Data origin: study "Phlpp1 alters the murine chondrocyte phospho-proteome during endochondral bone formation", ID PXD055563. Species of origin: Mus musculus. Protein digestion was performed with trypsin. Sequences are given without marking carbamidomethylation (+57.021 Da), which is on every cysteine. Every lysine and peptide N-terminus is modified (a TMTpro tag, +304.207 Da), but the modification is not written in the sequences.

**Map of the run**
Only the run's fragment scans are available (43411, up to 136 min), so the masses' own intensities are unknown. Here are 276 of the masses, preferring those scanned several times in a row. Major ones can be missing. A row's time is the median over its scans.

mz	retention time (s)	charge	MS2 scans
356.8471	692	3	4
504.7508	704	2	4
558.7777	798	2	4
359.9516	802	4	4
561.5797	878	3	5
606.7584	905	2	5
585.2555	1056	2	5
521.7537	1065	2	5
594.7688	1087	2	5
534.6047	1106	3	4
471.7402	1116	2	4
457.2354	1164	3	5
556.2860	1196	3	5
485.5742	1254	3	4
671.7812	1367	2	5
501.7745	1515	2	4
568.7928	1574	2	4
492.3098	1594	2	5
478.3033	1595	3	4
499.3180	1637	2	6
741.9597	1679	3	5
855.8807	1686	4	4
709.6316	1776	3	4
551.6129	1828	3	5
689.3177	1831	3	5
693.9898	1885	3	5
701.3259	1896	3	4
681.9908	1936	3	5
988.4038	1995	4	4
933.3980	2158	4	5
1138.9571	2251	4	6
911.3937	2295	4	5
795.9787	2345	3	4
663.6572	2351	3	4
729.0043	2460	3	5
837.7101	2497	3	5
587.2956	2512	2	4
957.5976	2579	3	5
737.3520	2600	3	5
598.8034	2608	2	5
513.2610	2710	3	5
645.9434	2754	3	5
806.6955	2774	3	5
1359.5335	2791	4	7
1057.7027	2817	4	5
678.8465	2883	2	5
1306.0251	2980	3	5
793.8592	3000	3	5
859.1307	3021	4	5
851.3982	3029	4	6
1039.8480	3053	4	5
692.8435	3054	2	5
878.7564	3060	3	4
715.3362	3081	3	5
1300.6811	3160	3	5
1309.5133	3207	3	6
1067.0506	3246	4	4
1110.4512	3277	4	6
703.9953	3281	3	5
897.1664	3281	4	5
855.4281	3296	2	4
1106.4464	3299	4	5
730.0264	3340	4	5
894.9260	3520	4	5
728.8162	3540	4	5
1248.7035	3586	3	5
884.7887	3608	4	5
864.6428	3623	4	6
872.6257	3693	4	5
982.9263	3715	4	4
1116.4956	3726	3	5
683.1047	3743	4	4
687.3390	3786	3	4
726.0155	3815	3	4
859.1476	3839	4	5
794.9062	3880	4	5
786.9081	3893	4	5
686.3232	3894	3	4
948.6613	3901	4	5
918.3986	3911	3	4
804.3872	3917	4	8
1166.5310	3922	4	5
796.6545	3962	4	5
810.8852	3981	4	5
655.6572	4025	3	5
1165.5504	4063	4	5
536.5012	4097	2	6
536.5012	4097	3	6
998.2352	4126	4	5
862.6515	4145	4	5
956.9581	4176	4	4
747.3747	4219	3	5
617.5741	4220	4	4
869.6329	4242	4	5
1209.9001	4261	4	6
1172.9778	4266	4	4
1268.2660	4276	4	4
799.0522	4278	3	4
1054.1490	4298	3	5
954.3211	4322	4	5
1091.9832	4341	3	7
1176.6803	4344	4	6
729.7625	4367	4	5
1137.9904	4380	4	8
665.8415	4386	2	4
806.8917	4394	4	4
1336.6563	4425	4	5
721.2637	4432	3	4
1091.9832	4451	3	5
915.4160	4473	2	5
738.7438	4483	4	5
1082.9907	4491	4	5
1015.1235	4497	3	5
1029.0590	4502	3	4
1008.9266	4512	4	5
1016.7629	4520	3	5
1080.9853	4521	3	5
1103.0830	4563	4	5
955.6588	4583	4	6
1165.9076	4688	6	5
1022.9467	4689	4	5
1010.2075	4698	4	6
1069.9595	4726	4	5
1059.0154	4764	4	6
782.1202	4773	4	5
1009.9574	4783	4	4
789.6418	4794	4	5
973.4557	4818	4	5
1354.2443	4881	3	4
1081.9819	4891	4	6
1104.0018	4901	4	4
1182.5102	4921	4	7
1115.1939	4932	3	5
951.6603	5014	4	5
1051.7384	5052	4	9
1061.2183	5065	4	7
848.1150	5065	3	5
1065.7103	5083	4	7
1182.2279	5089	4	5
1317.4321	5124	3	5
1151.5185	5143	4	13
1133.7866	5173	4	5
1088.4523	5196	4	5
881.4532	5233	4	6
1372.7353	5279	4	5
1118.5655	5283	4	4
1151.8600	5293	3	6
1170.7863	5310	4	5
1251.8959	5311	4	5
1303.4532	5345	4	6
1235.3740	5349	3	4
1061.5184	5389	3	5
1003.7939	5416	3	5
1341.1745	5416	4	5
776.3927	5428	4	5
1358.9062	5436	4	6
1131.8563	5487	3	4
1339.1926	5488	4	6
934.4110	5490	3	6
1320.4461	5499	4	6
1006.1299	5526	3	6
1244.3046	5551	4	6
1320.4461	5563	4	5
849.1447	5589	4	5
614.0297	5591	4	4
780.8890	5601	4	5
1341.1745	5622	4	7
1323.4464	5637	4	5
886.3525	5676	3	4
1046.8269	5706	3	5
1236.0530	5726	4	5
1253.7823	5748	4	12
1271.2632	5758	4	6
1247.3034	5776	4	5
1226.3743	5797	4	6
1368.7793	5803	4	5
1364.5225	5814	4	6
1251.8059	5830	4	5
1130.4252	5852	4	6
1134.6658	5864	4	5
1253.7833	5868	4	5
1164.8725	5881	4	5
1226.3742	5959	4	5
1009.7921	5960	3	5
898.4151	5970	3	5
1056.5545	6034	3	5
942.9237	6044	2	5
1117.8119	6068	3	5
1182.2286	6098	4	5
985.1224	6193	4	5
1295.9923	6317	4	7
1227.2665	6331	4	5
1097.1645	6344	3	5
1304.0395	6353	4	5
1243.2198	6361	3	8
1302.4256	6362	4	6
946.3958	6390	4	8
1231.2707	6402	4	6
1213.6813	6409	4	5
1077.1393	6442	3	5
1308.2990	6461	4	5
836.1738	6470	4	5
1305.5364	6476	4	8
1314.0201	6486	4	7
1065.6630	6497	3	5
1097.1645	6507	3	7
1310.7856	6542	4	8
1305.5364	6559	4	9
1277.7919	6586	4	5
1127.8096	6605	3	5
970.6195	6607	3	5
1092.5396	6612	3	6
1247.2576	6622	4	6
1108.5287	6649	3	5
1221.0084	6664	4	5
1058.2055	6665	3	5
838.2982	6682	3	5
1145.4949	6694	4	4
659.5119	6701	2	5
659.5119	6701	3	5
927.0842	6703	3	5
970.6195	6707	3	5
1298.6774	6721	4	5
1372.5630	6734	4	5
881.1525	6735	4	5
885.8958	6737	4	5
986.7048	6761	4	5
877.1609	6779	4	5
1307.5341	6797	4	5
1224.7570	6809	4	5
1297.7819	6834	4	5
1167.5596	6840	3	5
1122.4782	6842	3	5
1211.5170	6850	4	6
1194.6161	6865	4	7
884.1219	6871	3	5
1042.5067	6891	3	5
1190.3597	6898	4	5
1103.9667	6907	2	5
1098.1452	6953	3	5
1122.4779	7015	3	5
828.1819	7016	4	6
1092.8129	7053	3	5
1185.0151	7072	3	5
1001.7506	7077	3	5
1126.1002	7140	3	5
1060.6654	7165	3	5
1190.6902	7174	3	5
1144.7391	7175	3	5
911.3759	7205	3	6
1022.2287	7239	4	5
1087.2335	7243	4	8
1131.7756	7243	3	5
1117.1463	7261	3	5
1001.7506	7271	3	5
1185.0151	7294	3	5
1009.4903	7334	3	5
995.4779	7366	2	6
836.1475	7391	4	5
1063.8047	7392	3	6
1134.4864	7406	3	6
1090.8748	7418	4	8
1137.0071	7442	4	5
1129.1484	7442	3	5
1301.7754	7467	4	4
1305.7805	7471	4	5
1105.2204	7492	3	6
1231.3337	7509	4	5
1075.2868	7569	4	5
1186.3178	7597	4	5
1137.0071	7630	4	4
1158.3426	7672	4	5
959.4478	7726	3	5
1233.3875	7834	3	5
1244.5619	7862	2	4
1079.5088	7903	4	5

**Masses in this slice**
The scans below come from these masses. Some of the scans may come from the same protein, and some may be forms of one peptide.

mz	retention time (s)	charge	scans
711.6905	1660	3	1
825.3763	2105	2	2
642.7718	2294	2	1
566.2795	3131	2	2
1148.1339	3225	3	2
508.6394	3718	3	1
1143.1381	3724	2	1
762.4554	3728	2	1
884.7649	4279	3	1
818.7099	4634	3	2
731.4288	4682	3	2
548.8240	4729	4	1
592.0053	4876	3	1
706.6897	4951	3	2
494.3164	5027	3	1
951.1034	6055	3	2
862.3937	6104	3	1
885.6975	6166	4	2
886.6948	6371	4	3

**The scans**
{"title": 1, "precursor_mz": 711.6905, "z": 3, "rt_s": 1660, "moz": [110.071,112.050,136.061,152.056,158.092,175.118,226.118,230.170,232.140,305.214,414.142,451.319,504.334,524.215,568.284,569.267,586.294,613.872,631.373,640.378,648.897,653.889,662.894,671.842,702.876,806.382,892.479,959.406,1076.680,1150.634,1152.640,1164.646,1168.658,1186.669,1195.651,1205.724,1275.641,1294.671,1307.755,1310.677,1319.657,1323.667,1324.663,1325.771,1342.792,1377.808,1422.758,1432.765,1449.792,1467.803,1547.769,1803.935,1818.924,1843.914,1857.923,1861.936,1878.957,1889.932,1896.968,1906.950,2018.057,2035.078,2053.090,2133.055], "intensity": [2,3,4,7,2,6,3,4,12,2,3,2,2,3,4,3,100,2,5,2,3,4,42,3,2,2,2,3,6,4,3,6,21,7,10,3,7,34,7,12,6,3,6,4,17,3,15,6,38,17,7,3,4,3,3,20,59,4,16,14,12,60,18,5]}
Labelled peaks:
y1 175.118
y2 232.140
y5 586.294
y8 959.406
b3²⁺ 504.334
b7 1547.769
y1-NH3 158.092
y5-H2O 568.284
y5-NH3 569.267
b4-H3PO4 1076.680
b5-H3PO4 1205.724
b7-H3PO4 1449.792
b10-H3PO4 1803.935
p 2133.055
whole tag 305.214
Putative IDs:
- KRNS[Phospho]EEDPQEGR (secure)

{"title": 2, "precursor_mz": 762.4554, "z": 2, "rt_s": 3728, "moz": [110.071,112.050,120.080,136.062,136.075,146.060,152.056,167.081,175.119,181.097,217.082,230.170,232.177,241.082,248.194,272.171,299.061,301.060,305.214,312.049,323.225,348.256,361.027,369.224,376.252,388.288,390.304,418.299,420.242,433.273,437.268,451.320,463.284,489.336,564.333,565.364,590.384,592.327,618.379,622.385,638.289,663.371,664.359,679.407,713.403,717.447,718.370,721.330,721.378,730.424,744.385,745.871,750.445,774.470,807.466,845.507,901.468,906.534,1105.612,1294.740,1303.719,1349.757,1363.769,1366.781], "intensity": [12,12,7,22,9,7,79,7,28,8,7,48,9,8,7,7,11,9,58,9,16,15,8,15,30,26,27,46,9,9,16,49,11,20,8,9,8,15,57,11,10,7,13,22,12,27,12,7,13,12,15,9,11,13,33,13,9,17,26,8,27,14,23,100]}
Labelled peaks:
y1 451.320
y2 565.364
y3 622.385
y4 679.407
y5 750.445
y6 807.466
y7 906.534
b1 418.299
b2 489.336
b3 618.379
b4 717.447
b5 774.470
b6 845.507
a1 390.304
a3 590.384
whole tag 305.214
Putative IDs:
- IAEVGAGGNK (secure)

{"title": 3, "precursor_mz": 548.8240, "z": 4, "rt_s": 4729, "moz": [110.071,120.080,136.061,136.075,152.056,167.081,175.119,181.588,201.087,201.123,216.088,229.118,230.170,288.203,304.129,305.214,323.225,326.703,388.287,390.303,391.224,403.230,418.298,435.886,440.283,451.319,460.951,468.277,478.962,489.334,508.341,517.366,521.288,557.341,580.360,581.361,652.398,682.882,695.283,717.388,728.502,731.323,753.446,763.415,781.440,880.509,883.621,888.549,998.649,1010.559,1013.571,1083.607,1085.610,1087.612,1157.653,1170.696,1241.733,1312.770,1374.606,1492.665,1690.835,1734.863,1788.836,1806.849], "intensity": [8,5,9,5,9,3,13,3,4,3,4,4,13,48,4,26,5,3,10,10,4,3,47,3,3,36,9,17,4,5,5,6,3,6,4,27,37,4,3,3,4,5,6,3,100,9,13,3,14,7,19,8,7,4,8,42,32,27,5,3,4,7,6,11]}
Labelled peaks:
y1 451.319
y2 883.621
y3 998.649
y4²⁺ 557.341
y5 1170.696
y6 1241.733
y7 1312.770
b1 468.277
b2 581.361
b3 652.398
b4 781.440
b5 880.509
a1 440.283
a4 753.446
AE internal 201.087
EV-CO internal 201.123
EV internal 229.118
immonium Y 136.075
whole tag 305.214
Putative IDs:
- YLAEVAAGDDKK (secure)

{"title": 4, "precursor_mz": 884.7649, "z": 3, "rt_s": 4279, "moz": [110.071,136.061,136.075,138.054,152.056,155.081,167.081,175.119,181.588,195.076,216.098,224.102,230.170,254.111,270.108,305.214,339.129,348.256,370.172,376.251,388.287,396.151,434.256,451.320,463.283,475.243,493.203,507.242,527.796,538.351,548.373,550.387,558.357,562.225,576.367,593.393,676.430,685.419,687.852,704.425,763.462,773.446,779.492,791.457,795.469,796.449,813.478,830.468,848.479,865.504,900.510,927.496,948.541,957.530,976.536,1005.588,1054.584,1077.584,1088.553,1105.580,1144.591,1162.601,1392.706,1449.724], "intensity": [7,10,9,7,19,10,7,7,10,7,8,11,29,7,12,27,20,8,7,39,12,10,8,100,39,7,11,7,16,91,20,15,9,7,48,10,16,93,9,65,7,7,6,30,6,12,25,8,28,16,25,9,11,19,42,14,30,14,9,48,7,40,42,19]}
Labelled peaks:
y1 451.320
y2 538.351
y3 685.419
y4 813.478
y5 900.510
y6 957.530
y7 1054.584
y7²⁺ 527.796
b1 376.251
b2 463.283
b3 576.367
b4 704.425
b5 791.457
b6 848.479
b7 976.536
b8 1105.580
b9 1162.601
y4-H2O 795.469
y4-NH3 796.449
y11-H3PO4 1392.706
y12-H3PO4 1449.724
b3-H2O 558.357
b5-H2O 773.446
b6-H2O 830.468
b8-NH3 1088.553
b9-H2O 1144.591
a1 348.256
a3 548.373
a4 676.430
a5 763.462
a7 948.541
a8 1077.584
GP internal 155.081
QS internal 216.098
PGD internal 270.108
PGSQ internal 370.172
whole tag 305.214
Putative IDs:
- ASLQSGQEGPGDS[Phospho]PGSQFSK (secure)

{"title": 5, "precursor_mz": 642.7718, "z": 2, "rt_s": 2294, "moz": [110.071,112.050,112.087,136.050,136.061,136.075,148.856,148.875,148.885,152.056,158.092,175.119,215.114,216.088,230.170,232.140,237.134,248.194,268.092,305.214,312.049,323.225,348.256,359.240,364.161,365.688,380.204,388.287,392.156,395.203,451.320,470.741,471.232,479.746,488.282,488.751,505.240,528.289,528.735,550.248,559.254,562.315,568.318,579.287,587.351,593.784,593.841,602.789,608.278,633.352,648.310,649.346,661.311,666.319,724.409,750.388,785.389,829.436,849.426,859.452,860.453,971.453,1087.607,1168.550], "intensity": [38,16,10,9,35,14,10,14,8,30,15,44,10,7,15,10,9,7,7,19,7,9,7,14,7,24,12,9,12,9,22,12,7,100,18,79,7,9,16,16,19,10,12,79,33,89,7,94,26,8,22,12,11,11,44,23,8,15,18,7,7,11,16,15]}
Labelled peaks:
y1 175.119
y2 232.140
y3 395.203
b2 559.254
y1-NH3 158.092
y2-NH3 215.114
p-H3PO4²⁺ 593.784
immonium R-NH3 112.087
immonium Y 136.075
whole tag 305.214
Putative IDs:
- S[Phospho]SCNGYGR (outside chance)
- SS[Phospho]CNGYGR (outside chance)
The fragments leave the site open.

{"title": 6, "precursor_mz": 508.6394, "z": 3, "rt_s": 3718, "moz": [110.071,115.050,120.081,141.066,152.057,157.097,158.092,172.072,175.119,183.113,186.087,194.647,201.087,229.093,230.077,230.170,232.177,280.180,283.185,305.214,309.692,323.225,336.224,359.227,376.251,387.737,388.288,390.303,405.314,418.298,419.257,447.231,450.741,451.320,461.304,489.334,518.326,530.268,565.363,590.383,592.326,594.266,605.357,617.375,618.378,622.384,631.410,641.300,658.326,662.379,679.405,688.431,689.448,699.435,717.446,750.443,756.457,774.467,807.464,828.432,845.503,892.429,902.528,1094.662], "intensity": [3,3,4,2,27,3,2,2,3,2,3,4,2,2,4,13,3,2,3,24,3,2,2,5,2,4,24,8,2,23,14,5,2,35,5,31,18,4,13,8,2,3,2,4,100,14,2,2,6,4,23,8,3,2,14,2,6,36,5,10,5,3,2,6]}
The same neutral mass as scan 2, at another charge and at about the same time. The peaks in common include that scan's b5, b6, y1, y2, y3, y4, y5 and y6.
Labelled peaks:
y1 451.320
y2 565.363
y2²⁺ 283.185
y3 622.384
y4 679.405
y5 750.443
y6 807.464
b1 418.298
b2 489.334
b3 618.378
b4 717.446
b5 774.467
b6 845.503
b7 902.528
y3-NH3 605.357
y4-NH3 662.379
b4-H2O 699.435
b5-H2O 756.457
a1 390.303
a3 590.383
a4 689.448
GG internal 115.050
VG internal 157.097
GN internal 172.072
GAG internal 186.087
AE internal 201.087
GGN internal 229.093
whole tag 305.214
Putative IDs:
- IAEVGAGGNK (secure)

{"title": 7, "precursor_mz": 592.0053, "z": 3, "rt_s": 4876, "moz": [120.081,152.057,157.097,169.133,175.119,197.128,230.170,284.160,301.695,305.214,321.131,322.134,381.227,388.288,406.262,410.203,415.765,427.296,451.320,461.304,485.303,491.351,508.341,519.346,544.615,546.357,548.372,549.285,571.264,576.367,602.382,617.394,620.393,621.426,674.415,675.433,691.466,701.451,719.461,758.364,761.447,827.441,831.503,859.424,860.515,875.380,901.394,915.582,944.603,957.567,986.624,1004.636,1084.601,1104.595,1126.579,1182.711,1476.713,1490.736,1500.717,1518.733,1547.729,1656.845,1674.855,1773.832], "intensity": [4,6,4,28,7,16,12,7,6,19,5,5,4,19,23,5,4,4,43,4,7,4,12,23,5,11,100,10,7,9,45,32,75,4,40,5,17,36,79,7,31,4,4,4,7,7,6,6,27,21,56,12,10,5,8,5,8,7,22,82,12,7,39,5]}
Labelled peaks:
y1 451.320
y2 548.372
y5 859.424
b1 406.262
b2 519.346
b3 620.393
b4 719.461
b6 915.582
y3-H3PO4 617.394
y4-H3PO4 674.415
y5-H3PO4 761.447
y5-H3PO4²⁺ 381.227
y6-H3PO4 860.515
y7-H3PO4 957.567
b3-H2O 602.382
b4-H2O 701.451
a2 491.351
a4 691.466
VP-CO internal 169.133
VP internal 197.128
PVS internal 284.160
whole tag 305.214
Putative IDs:
- TITVPVSGS[Phospho]PK (secure)

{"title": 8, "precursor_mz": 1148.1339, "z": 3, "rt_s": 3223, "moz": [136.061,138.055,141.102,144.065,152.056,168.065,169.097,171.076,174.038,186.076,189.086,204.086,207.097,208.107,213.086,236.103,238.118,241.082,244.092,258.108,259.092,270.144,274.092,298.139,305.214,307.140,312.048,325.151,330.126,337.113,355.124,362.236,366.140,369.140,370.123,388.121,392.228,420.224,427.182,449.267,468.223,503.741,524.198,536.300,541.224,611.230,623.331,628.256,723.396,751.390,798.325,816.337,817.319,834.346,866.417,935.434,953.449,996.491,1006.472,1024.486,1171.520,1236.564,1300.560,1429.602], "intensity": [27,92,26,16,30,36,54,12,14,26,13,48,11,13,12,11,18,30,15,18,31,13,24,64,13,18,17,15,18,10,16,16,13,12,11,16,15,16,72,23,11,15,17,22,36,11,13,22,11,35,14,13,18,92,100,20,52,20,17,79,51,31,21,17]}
Labelled peaks:
y2 207.097
y8 834.346
b1 362.236
b2 449.267
b3 536.300
b4 623.331
b5 751.390
b6 866.417
b7 953.449
b8 1024.486
b9 1171.520
b10 1300.560
b11 1429.602
y2-H2O 189.086
y8-H2O 816.337
y8-NH3 817.319
b7-H2O 935.434
b8-H2O 1006.472
b10-CH4SO 1236.564
a5 723.396
a8 996.491
PAE internal 298.139
PAEE internal 427.182
PAEEN internal 541.224
PAEENS internal 628.256
whole tag 305.214
Putative IDs:
- GSSSQDSAM[Oxidation]EEEEQGGGSSS[Phospho]PALPAEENSTS (favoured)
- GSSSQDSAM[Oxidation]EEEEQGGGSS[Phospho]SPALPAEENSTS (outside chance)
- GSSSQDSAM[Oxidation]EEEEQGGGS[Phospho]SSPALPAEENSTS (outside chance)
The fragments leave the site open.

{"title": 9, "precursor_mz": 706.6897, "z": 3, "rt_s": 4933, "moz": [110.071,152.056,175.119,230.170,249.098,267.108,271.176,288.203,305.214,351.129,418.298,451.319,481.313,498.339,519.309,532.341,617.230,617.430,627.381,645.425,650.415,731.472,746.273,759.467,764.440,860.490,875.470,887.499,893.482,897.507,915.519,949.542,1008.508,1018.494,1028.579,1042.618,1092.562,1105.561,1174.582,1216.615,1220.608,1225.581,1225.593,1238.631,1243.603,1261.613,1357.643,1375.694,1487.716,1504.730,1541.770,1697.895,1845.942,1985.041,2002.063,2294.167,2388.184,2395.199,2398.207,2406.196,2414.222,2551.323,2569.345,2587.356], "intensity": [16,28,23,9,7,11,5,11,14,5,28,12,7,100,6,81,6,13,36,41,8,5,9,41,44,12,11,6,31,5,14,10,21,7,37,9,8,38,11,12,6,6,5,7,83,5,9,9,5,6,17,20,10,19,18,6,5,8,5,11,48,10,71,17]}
Labelled peaks:
y1 175.119
y2 288.203
y4 498.339
y5 627.381
y6 764.440
y7 893.482
y8 1008.508
y9 1105.561
b1 418.298
b2 532.341
b3 645.425
b4 759.467
b8 1225.581
y2-NH3 271.176
y4-NH3 481.313
y7-H2O 875.470
y10-H3PO4 1174.582
y11-H3PO4 1261.613
b6-H3PO4 915.519
a3 617.430
a4 731.472
EH-H2O internal 249.098
EH internal 267.108
immonium H 110.071
whole tag 305.214
Putative IDs:
- LNINSS[Phospho]PDEHEPLLR (probable)
- LNINS[Phospho]SPDEHEPLLR (outside chance)
The fragments leave the site open.

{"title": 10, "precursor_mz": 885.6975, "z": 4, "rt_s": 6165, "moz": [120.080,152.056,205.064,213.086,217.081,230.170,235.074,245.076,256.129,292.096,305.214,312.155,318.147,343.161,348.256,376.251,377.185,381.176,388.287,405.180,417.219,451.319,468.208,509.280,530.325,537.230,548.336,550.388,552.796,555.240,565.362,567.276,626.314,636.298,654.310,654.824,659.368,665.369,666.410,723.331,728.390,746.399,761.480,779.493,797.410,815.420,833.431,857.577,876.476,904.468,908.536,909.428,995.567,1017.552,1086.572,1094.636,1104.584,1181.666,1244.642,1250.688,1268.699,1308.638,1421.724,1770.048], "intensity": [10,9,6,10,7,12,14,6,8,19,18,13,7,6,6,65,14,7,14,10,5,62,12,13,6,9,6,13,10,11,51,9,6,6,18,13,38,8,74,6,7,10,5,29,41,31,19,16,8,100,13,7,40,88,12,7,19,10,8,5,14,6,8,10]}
Labelled peaks:
y1 451.319
y2 565.362
y3 666.410
y4 779.493
y5 908.536
y6 995.567
y7 1094.636
y8 1181.666
y9 1268.699
b1 376.251
b3 530.325
b4 659.368
b5 746.399
b6 833.431
b7 904.468
b8 1017.552
b9 1104.584
b11 1308.638
b12 1421.724
y2-NH3 548.336
y4-H2O 761.480
y9-H2O 1250.688
b5-H2O 728.390
b6-H2O 815.420
b9-H2O 1086.572
b11-CH4SO 1244.642
a1 348.256
a7 876.476
M[Oxidation]G internal 205.064
PD internal 213.086
ES internal 217.081
SM[Oxidation] internal 235.074
SM[Oxidation]G internal 292.096
PDV internal 312.155
M[Oxidation]GI internal 318.147
ISM[Oxidation]G internal 405.180
M[Oxidation]GIV internal 417.219
whole tag 305.214
Putative IDs:
- APGESSAISM[Oxidation]GIVSVSS[Phospho]PDVSSVSELTNK (uncertain)
- APGESSAISM[Oxidation]GIVS[Phospho]VSSPDVSSVSELTNK (outside chance)
- APGESSAISM[Oxidation]GIVSVS[Phospho]SPDVSSVSELTNK (outside chance)
The fragments leave the site open.

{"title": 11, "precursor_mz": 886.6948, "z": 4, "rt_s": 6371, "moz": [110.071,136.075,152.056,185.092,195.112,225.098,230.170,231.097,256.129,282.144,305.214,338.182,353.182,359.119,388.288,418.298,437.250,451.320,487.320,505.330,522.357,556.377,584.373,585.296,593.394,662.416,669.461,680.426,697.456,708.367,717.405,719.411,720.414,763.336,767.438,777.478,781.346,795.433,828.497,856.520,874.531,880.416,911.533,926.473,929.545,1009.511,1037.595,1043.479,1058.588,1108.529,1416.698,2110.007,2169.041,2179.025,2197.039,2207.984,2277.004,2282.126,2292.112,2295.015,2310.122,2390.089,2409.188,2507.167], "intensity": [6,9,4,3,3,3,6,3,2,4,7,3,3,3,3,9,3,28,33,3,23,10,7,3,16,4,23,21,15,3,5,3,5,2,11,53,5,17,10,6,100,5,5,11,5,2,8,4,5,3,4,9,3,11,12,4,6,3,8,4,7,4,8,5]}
Labelled peaks:
y1 451.320
y2 522.357
y3 593.394
y4 680.426
y5 777.478
y6 874.531
y7 1037.595
b1 418.298
b2 585.296
b4 795.433
b5 926.473
b17 2207.984
b18 2295.015
b20 2507.167
y2-NH3 505.330
y4-H2O 662.416
y6-H2O 856.520
b2-H3PO4 487.320
b3-H3PO4 584.373
b4-H3PO4 697.456
b5-H3PO4 828.497
b6-H3PO4 929.545
b6-H2O 1009.511
b7-H3PO4 1058.588
b10-H3PO4 1416.698
b17-H3PO4 2110.007
b18-H3PO4 2197.039
b18-H2O 2277.004
b19-H3PO4 2310.122
b19-H2O 2390.089
b20-H3PO4 2409.188
a4 767.438
PS internal 185.092
PP internal 195.112
HS internal 225.098
TE internal 231.097
PSA internal 256.129
PPS internal 282.144
HSL internal 338.182
PPSA internal 353.182
QDD internal 359.119
VHSL internal 437.250
immonium H 110.071
immonium Y 136.075
whole tag 305.214
Putative IDs:
- LS[Phospho]PIMTEQDDLGDGDVHSLVYPPSAAK (secure)

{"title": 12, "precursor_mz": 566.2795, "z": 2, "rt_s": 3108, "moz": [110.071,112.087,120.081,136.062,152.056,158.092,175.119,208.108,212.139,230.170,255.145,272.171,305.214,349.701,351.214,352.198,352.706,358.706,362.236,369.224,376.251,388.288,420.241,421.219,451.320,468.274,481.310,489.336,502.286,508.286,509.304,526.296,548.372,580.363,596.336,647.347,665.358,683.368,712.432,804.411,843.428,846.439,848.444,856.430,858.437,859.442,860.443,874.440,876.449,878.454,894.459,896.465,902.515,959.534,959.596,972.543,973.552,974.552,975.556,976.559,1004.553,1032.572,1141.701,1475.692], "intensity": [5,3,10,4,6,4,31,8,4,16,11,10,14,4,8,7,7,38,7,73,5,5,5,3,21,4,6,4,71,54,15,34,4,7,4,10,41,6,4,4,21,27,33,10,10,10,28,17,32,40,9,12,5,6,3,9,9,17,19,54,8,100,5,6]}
Labelled peaks:
y1 175.119
y2 272.171
y3 369.224
b1 362.236
b2 509.304
b3 596.336
y1-NH3 158.092
y2-NH3 255.145
y3-H2O 351.214
y3-NH3 352.198
b4-H3PO4 665.358
a2 481.310
immonium R-NH3 112.087
immonium F 120.081
whole tag 305.214
Putative IDs:
- GFSS[Phospho]PPR (secure)

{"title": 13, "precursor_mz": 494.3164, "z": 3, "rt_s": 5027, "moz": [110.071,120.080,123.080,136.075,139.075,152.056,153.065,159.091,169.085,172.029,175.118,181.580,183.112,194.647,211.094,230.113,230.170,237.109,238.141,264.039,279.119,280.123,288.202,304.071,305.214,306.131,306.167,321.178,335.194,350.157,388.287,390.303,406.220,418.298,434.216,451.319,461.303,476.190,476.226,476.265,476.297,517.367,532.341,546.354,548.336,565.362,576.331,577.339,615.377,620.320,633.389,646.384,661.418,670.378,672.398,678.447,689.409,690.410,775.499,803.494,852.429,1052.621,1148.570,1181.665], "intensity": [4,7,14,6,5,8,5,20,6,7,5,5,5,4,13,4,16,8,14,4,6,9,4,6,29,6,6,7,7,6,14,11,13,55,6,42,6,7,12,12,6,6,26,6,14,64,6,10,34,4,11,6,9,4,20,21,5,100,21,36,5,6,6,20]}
Labelled peaks:
y1 451.319
y2 565.362
y3 678.447
b1 418.298
b2 532.341
b3 633.389
b4 690.410
b5 803.494
y2-NH3 548.336
y3-NH3 661.418
b3-H2O 615.377
b4-H2O 672.398
a1 390.303
a5 775.499
whole tag 305.214
Putative IDs:
- LNTGILNK (secure)

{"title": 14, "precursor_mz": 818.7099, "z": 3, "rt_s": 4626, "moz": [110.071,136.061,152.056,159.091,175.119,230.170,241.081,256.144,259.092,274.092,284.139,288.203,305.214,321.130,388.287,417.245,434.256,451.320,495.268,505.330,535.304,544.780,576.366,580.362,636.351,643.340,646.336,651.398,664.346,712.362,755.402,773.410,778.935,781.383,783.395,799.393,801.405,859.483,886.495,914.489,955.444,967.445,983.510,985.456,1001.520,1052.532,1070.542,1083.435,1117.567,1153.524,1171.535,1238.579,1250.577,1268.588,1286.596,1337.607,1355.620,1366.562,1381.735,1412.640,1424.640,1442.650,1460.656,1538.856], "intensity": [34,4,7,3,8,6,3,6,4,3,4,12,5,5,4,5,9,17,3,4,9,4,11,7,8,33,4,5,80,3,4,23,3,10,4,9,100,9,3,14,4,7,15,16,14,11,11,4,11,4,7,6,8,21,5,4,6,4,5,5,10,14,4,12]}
Labelled peaks:
y1 175.119
y2 288.203
y3 417.245
y5 643.340
y9 1083.435
y11 1366.562
b1 434.256
b2 535.304
b3 664.346
b4 801.405
b5 914.489
b6 1001.520
b7²⁺ 544.780
y6-H3PO4 712.362
y7-H3PO4 799.393
y9-H3PO4 985.456
y10-H3PO4 1171.535
y11-H3PO4 1268.588
y12-H3PO4 1355.620
y13-H3PO4 1442.650
b3-H2O 646.336
b4-H2O 783.395
b6-H2O 983.510
b7-H2O 1070.542
a3 636.351
a4 773.410
a5 886.495
EE-H2O internal 241.081
PW-CO internal 256.144
EE internal 259.092
PW internal 284.139
immonium H 110.071
immonium W 159.091
whole tag 305.214
Putative IDs:
- ETEHISSPWGESS[Phospho]PEELR (probable)
- ETEHISSPWGES[Phospho]SPEELR (outside chance)
The fragments leave the site open.

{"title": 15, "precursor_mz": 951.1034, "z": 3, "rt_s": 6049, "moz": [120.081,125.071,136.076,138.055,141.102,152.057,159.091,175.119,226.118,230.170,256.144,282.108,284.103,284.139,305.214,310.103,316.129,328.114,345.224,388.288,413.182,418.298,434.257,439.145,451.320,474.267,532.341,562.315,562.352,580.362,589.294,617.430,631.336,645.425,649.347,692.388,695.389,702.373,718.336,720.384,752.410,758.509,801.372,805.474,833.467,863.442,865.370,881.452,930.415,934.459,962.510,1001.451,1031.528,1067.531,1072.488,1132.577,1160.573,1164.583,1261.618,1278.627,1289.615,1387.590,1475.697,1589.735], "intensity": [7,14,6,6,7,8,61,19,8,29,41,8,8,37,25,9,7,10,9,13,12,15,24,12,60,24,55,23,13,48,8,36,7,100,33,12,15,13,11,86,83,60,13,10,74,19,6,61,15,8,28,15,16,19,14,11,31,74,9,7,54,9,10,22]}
Labelled peaks:
y1 451.320
y2 580.362
y3 695.389
y4 752.410
y5 881.452
y6 1067.531
y7 1164.583
y8 1278.627
b1 434.257
b2 562.315
b3 649.347
b4 720.384
b5 833.467
b6 962.510
b9 1387.590
y2-H2O 562.352
y5-H2O 863.442
b3-H2O 631.336
b4-H2O 702.373
b7-H3PO4 1031.528
b8-H3PO4 1160.573
b9-H3PO4 1289.615
b10-H3PO4 1475.697
b11-H3PO4 1589.735
a4 692.388
a5 805.474
PW-CO internal 256.144
PW internal 284.139
EW internal 316.129
PWE internal 413.182
immonium W 159.091
whole tag 305.214
Putative IDs:
- EQSALES[Phospho]EEWNPWEGDEK (secure)

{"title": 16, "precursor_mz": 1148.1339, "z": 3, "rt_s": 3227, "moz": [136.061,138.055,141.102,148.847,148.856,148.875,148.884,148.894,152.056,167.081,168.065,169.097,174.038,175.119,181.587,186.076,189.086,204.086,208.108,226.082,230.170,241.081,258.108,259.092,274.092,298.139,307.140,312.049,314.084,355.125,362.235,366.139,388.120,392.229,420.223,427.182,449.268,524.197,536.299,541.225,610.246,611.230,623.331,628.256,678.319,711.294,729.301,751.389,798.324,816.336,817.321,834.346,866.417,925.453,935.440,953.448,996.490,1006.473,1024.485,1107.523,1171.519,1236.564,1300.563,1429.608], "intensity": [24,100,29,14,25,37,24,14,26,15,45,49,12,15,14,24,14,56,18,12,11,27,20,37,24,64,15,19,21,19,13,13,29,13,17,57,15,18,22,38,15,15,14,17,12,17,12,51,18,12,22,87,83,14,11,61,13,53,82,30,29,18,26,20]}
Labelled peaks:
y8 834.346
b1 362.235
b2 449.268
b3 536.299
b4 623.331
b5 751.389
b6 866.417
b7 953.448
b8 1024.485
b9 1171.519
b10 1300.563
b11 1429.608
y2-H2O 189.086
y8-H2O 816.336
y8-NH3 817.321
b7-H2O 935.440
b8-H2O 1006.473
b9-CH4SO 1107.523
b10-CH4SO 1236.564
a7 925.453
a8 996.490
PAE internal 298.139
PAEE internal 427.182
PAEEN internal 541.225
PAEENS internal 628.256
Putative IDs:
- GSSSQDSAM[Oxidation]EEEEQGGGSSS[Phospho]PALPAEENSTS (uncertain)
- GSSSQDSAM[Oxidation]EEEEQGGGS[Phospho]SSPALPAEENSTS (outside chance)
- GSSSQDSAM[Oxidation]EEEEQGGGSS[Phospho]SPALPAEENSTS (outside chance)
The fragments leave the site open.

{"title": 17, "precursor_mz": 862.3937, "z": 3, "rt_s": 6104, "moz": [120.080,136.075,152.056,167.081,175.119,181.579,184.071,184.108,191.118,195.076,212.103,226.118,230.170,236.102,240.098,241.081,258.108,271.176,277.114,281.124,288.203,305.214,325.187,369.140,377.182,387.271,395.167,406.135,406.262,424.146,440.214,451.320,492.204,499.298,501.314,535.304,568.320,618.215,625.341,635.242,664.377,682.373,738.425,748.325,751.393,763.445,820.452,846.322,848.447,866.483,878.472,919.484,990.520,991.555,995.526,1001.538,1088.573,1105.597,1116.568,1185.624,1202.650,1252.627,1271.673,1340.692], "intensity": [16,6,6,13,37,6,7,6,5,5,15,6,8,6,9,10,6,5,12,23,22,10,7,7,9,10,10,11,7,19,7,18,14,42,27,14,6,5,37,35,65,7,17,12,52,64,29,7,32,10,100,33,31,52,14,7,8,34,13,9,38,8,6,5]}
Labelled peaks:
y1 175.119
y4 499.298
b1 406.262
b2 535.304
b3 682.373
y5-H3PO4 568.320
y6-H3PO4 625.341
y7-H3PO4 738.425
y8-H3PO4 866.483
y9-H3PO4 995.526
y11-H3PO4 1252.627
b4-H3PO4 751.393
b5-H3PO4 848.447
b6-H3PO4 919.484
b7-H3PO4 990.520
PQV internal 325.187
immonium F 120.080
whole tag 305.214
Putative IDs:
- TEFS[Phospho]PAAFEQEQLGS[Phospho]PQVR (secure)

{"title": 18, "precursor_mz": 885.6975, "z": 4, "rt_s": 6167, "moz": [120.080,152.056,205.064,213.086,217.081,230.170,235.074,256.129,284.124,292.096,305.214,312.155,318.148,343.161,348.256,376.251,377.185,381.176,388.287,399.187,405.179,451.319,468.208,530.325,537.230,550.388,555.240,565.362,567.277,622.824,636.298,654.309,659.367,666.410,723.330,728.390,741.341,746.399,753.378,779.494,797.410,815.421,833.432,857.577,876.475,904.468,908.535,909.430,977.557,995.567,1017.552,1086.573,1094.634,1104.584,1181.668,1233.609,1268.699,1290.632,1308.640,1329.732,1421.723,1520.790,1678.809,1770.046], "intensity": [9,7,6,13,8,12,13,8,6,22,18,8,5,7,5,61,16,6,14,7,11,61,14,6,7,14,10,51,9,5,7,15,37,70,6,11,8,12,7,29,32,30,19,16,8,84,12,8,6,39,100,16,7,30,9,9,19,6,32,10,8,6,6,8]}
Labelled peaks:
y1 451.319
y2 565.362
y3 666.410
y4 779.494
y5 908.535
y6 995.567
y7 1094.634
y8 1181.668
y9 1268.699
b1 376.251
b3 530.325
b4 659.367
b5 746.399
b6 833.432
b7 904.468
b8 1017.552
b9 1104.584
b11 1308.640
b12 1421.723
b13 1520.790
y6-H2O 977.557
b5-H2O 728.390
b6-H2O 815.421
b9-H2O 1086.573
b10-H2O 1233.609
b11-H2O 1290.632
a1 348.256
a7 876.475
M[Oxidation]G internal 205.064
PD internal 213.086
ES internal 217.081
SM[Oxidation] internal 235.074
PGE internal 284.124
SM[Oxidation]G internal 292.096
PDV internal 312.155
M[Oxidation]GI internal 318.148
PDVS internal 399.187
ISM[Oxidation]G internal 405.179
whole tag 305.214
Putative IDs:
- APGESSAISM[Oxidation]GIVSVSS[Phospho]PDVSSVSELTNK (favoured)
- APGESSAISM[Oxidation]GIVSVS[Phospho]SPDVSSVSELTNK (outside chance)
- APGESSAISM[Oxidation]GIVS[Phospho]VSSPDVSSVSELTNK (outside chance)
The fragments leave the site open.

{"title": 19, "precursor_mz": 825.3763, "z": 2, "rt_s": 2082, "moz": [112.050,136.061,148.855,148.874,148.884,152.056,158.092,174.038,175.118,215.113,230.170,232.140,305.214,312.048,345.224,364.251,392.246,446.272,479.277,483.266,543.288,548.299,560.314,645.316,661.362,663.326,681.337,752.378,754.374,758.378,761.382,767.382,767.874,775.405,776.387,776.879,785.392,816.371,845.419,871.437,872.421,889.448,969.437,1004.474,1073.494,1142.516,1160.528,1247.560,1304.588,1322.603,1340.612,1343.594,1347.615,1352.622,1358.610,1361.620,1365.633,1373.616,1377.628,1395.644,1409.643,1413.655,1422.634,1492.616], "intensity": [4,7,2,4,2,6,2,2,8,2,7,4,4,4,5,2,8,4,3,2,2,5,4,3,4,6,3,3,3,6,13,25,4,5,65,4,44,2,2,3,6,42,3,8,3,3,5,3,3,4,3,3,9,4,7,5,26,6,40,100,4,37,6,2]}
Labelled peaks:
y1 175.118
y2 232.140
y3 345.224
y4 446.272
y5 560.314
y6 661.362
y7 775.405
y8 889.448
y9 1004.474
b1 392.246
b2 479.277
y1-NH3 158.092
y2-NH3 215.113
y5-NH3 543.288
y7-NH3 758.378
y8-H2O 871.437
y8-NH3 872.421
y10-H3PO4 1073.494
y11-H3PO4 1160.528
b3-H3PO4 548.299
b4-H3PO4 663.326
a1 364.251
p-H3PO4²⁺ 776.387
p-H2O²⁺ 816.371
whole tag 305.214
Putative IDs:
- SSS[Phospho]DNNTNTLGR (secure)

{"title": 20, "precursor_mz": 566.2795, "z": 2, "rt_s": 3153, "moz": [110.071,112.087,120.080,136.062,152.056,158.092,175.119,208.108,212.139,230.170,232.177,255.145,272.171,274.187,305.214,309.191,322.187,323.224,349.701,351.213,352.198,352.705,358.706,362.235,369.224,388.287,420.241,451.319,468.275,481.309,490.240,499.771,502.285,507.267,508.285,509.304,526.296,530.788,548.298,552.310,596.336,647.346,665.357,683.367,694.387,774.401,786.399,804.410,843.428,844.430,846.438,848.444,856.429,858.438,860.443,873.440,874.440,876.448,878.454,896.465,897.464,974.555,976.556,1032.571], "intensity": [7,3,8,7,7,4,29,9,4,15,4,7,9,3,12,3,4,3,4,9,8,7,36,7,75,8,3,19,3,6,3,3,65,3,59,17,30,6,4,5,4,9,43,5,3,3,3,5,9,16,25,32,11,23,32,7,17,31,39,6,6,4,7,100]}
Same precursor as scan 12. Recurring here: that scan's b1, b2, b3, y1, y2 and y3.
Labelled peaks:
y1 175.119
y2 272.171
y3 369.224
b1 362.235
b2 509.304
b3 596.336
y1-NH3 158.092
y2-NH3 255.145
y3-H2O 351.213
y3-NH3 352.198
b4-H3PO4 665.357
a2 481.309
immonium R-NH3 112.087
immonium F 120.080
whole tag 305.214
Putative IDs:
- GFSS[Phospho]PPR (secure)

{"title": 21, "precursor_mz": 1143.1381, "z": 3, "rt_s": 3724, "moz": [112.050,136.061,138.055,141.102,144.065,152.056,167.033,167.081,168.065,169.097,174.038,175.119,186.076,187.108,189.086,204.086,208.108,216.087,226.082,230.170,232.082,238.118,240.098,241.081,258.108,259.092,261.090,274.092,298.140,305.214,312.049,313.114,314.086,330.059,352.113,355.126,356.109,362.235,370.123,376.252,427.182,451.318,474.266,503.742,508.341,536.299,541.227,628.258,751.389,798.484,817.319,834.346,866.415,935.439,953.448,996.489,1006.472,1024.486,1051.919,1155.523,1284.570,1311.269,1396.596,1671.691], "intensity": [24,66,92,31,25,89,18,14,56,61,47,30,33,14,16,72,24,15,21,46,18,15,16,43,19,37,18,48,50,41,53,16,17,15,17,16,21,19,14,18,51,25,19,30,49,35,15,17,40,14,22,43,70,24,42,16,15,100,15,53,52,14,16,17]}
Labelled peaks:
y8 834.346
b1 362.235
b3 536.299
b5 751.389
b6 866.415
b7 953.448
b8 1024.486
b9 1155.523
b10 1284.570
b13 1671.691
y2-H2O 189.086
y8-NH3 817.319
b7-H2O 935.439
b8-H2O 1006.472
a8 996.489
PAE internal 298.140
PAEE internal 427.182
PAEEN internal 541.227
PAEENS internal 628.258
whole tag 305.214
Putative IDs:
- GSSSQDSAMEEEEQGGGSSS[Phospho]PALPAEENSTS picked at isotope +1 (uncertain)
- GSSSQDSAMEEEEQGGGS[Phospho]SSPALPAEENSTS picked at isotope +1 (outside chance)
- GSSSQDSAMEEEEQGGGSS[Phospho]SPALPAEENSTS picked at isotope +1 (outside chance)
The fragments leave the site open.

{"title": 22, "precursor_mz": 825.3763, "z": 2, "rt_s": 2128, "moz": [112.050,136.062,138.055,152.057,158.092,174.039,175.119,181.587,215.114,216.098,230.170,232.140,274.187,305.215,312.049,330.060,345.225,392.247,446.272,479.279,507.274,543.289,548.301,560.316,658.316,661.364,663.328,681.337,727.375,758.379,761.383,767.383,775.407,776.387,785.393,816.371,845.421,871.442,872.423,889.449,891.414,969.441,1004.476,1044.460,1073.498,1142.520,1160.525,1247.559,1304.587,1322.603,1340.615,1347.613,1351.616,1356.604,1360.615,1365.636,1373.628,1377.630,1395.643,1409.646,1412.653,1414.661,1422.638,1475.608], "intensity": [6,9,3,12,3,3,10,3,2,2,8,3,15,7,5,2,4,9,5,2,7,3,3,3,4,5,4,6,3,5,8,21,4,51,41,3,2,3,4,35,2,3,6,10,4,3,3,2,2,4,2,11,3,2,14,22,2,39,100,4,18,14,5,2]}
The same precursor as scan 19. Recurring here: scan 19's y2, y3, y4, y5, y6, y7, y8 and y9.
Labelled peaks:
y1 175.119
y2 232.140
y3 345.225
y4 446.272
y5 560.316
y6 661.364
y7 775.407
y8 889.449
y9 1004.476
b1 392.247
b2 479.279
y1-NH3 158.092
y2-NH3 215.114
y5-NH3 543.289
y7-NH3 758.379
y8-H2O 871.442
y8-NH3 872.423
y10-H3PO4 1073.498
y11-H3PO4 1160.525
b3-H3PO4 548.301
b4-H3PO4 663.328
b6-H3PO4 891.414
p-H3PO4²⁺ 776.387
p-H2O²⁺ 816.371
whole tag 305.215
Putative IDs:
- SSS[Phospho]DNNTNTLGR (secure)

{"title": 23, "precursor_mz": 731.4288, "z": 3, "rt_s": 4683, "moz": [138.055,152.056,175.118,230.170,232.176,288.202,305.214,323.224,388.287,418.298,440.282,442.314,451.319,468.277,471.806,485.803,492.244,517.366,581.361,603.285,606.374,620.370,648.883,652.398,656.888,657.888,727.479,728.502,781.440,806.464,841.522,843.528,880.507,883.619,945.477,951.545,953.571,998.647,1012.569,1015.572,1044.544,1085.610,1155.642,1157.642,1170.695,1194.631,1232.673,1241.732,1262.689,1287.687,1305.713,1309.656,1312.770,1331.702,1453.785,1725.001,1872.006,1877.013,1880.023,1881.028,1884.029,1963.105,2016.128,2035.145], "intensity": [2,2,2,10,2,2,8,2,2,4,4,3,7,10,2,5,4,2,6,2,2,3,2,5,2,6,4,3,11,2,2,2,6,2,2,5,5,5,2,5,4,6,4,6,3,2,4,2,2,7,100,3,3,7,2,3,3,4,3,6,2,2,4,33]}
Same neutral mass as scan 3, at another charge. Shared peaks include that scan's b4, b5, y1, y2, y3, y5, y6 and y7.
Labelled peaks:
y1 451.319
y2 883.619
y2²⁺ 442.314
y3 998.647
y5 1170.695
y6 1241.732
y7 1312.770
y7²⁺ 656.888
y10²⁺ 806.464
y11 1725.001
b1 468.277
b2 581.361
b3 652.398
b4 781.440
b5 880.507
b6 951.545
b9 1194.631
b10 1309.656
a1 440.282
whole tag 305.214
Putative IDs:
- YLAEVAAGDDKK (secure)

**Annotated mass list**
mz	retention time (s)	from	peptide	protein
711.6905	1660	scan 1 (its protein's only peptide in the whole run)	KRNS[Phospho]EEDPQEGR	Nbas (rests on one peptide)
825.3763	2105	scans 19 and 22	SSS[Phospho]DNNTNTLGR	Hectd1
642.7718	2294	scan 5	S[Phospho]SCNGYGR (only a guess)	Foxo1, if the peptide is right
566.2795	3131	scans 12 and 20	GFSS[Phospho]PPR	Top1
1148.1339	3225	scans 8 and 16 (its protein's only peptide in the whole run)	GSSSQDSAM[Oxidation]EEEEQGGGSSS[Phospho]PALPAEENSTS (site uncertain)	Per1 (rests on one peptide)
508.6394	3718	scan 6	IAEVGAGGNK	Pura
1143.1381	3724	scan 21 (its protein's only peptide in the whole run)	GSSSQDSAMEEEEQGGGSSS[Phospho]PALPAEENSTS picked at isotope +1 (site uncertain)	Per1 (rests on one peptide)
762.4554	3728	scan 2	IAEVGAGGNK	Pura
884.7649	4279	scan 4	ASLQSGQEGPGDS[Phospho]PGSQFSK	Foxo1
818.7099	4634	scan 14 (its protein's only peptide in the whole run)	ETEHISSPWGESS[Phospho]PEELR (site uncertain)	Wdr59 (rests on one peptide)
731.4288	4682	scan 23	YLAEVAAGDDKK	Ywhaz
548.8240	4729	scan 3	YLAEVAAGDDKK	Ywhaz
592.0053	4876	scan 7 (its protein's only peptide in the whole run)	TITVPVSGS[Phospho]PK	Emsy (rests on one peptide)
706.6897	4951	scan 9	LNINSS[Phospho]PDEHEPLLR (site uncertain)	Bmpr2
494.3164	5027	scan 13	LNTGILNK	Top1
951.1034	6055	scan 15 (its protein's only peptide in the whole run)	EQSALES[Phospho]EEWNPWEGDEK	Rxylt1 (rests on one peptide)
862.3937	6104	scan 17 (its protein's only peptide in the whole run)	TEFS[Phospho]PAAFEQEQLGS[Phospho]PQVR	Maml1 (rests on one peptide)
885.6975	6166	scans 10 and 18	APGESSAISM[Oxidation]GIVSVSS[Phospho]PDVSSVSELTNK (site uncertain)	Hectd1
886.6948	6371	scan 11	LS[Phospho]PIMTEQDDLGDGDVHSLVYPPSAAK	Foxo1

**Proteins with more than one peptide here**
- Scans 4 and 11: 2 peptides of Forkhead box protein O1 (Foxo1, Q9R1E0). These scans cover residues 272-291 and 325-351 of its 652 residues. Scan 5 may belong here too.
- Scans 10, 18, 19 and 22: 2 peptides of E3 ubiquitin-protein ligase HECTD1 (Hectd1, Q69ZR2). These scans cover residues 1477-1505 and 1574-1585 of its 2618 residues.
- Scans 12, 13 and 20: 2 peptides of DNA topoisomerase 1 (Top1, Q04750). These scans cover residues 111-117 and 570-577 of its 767 residues.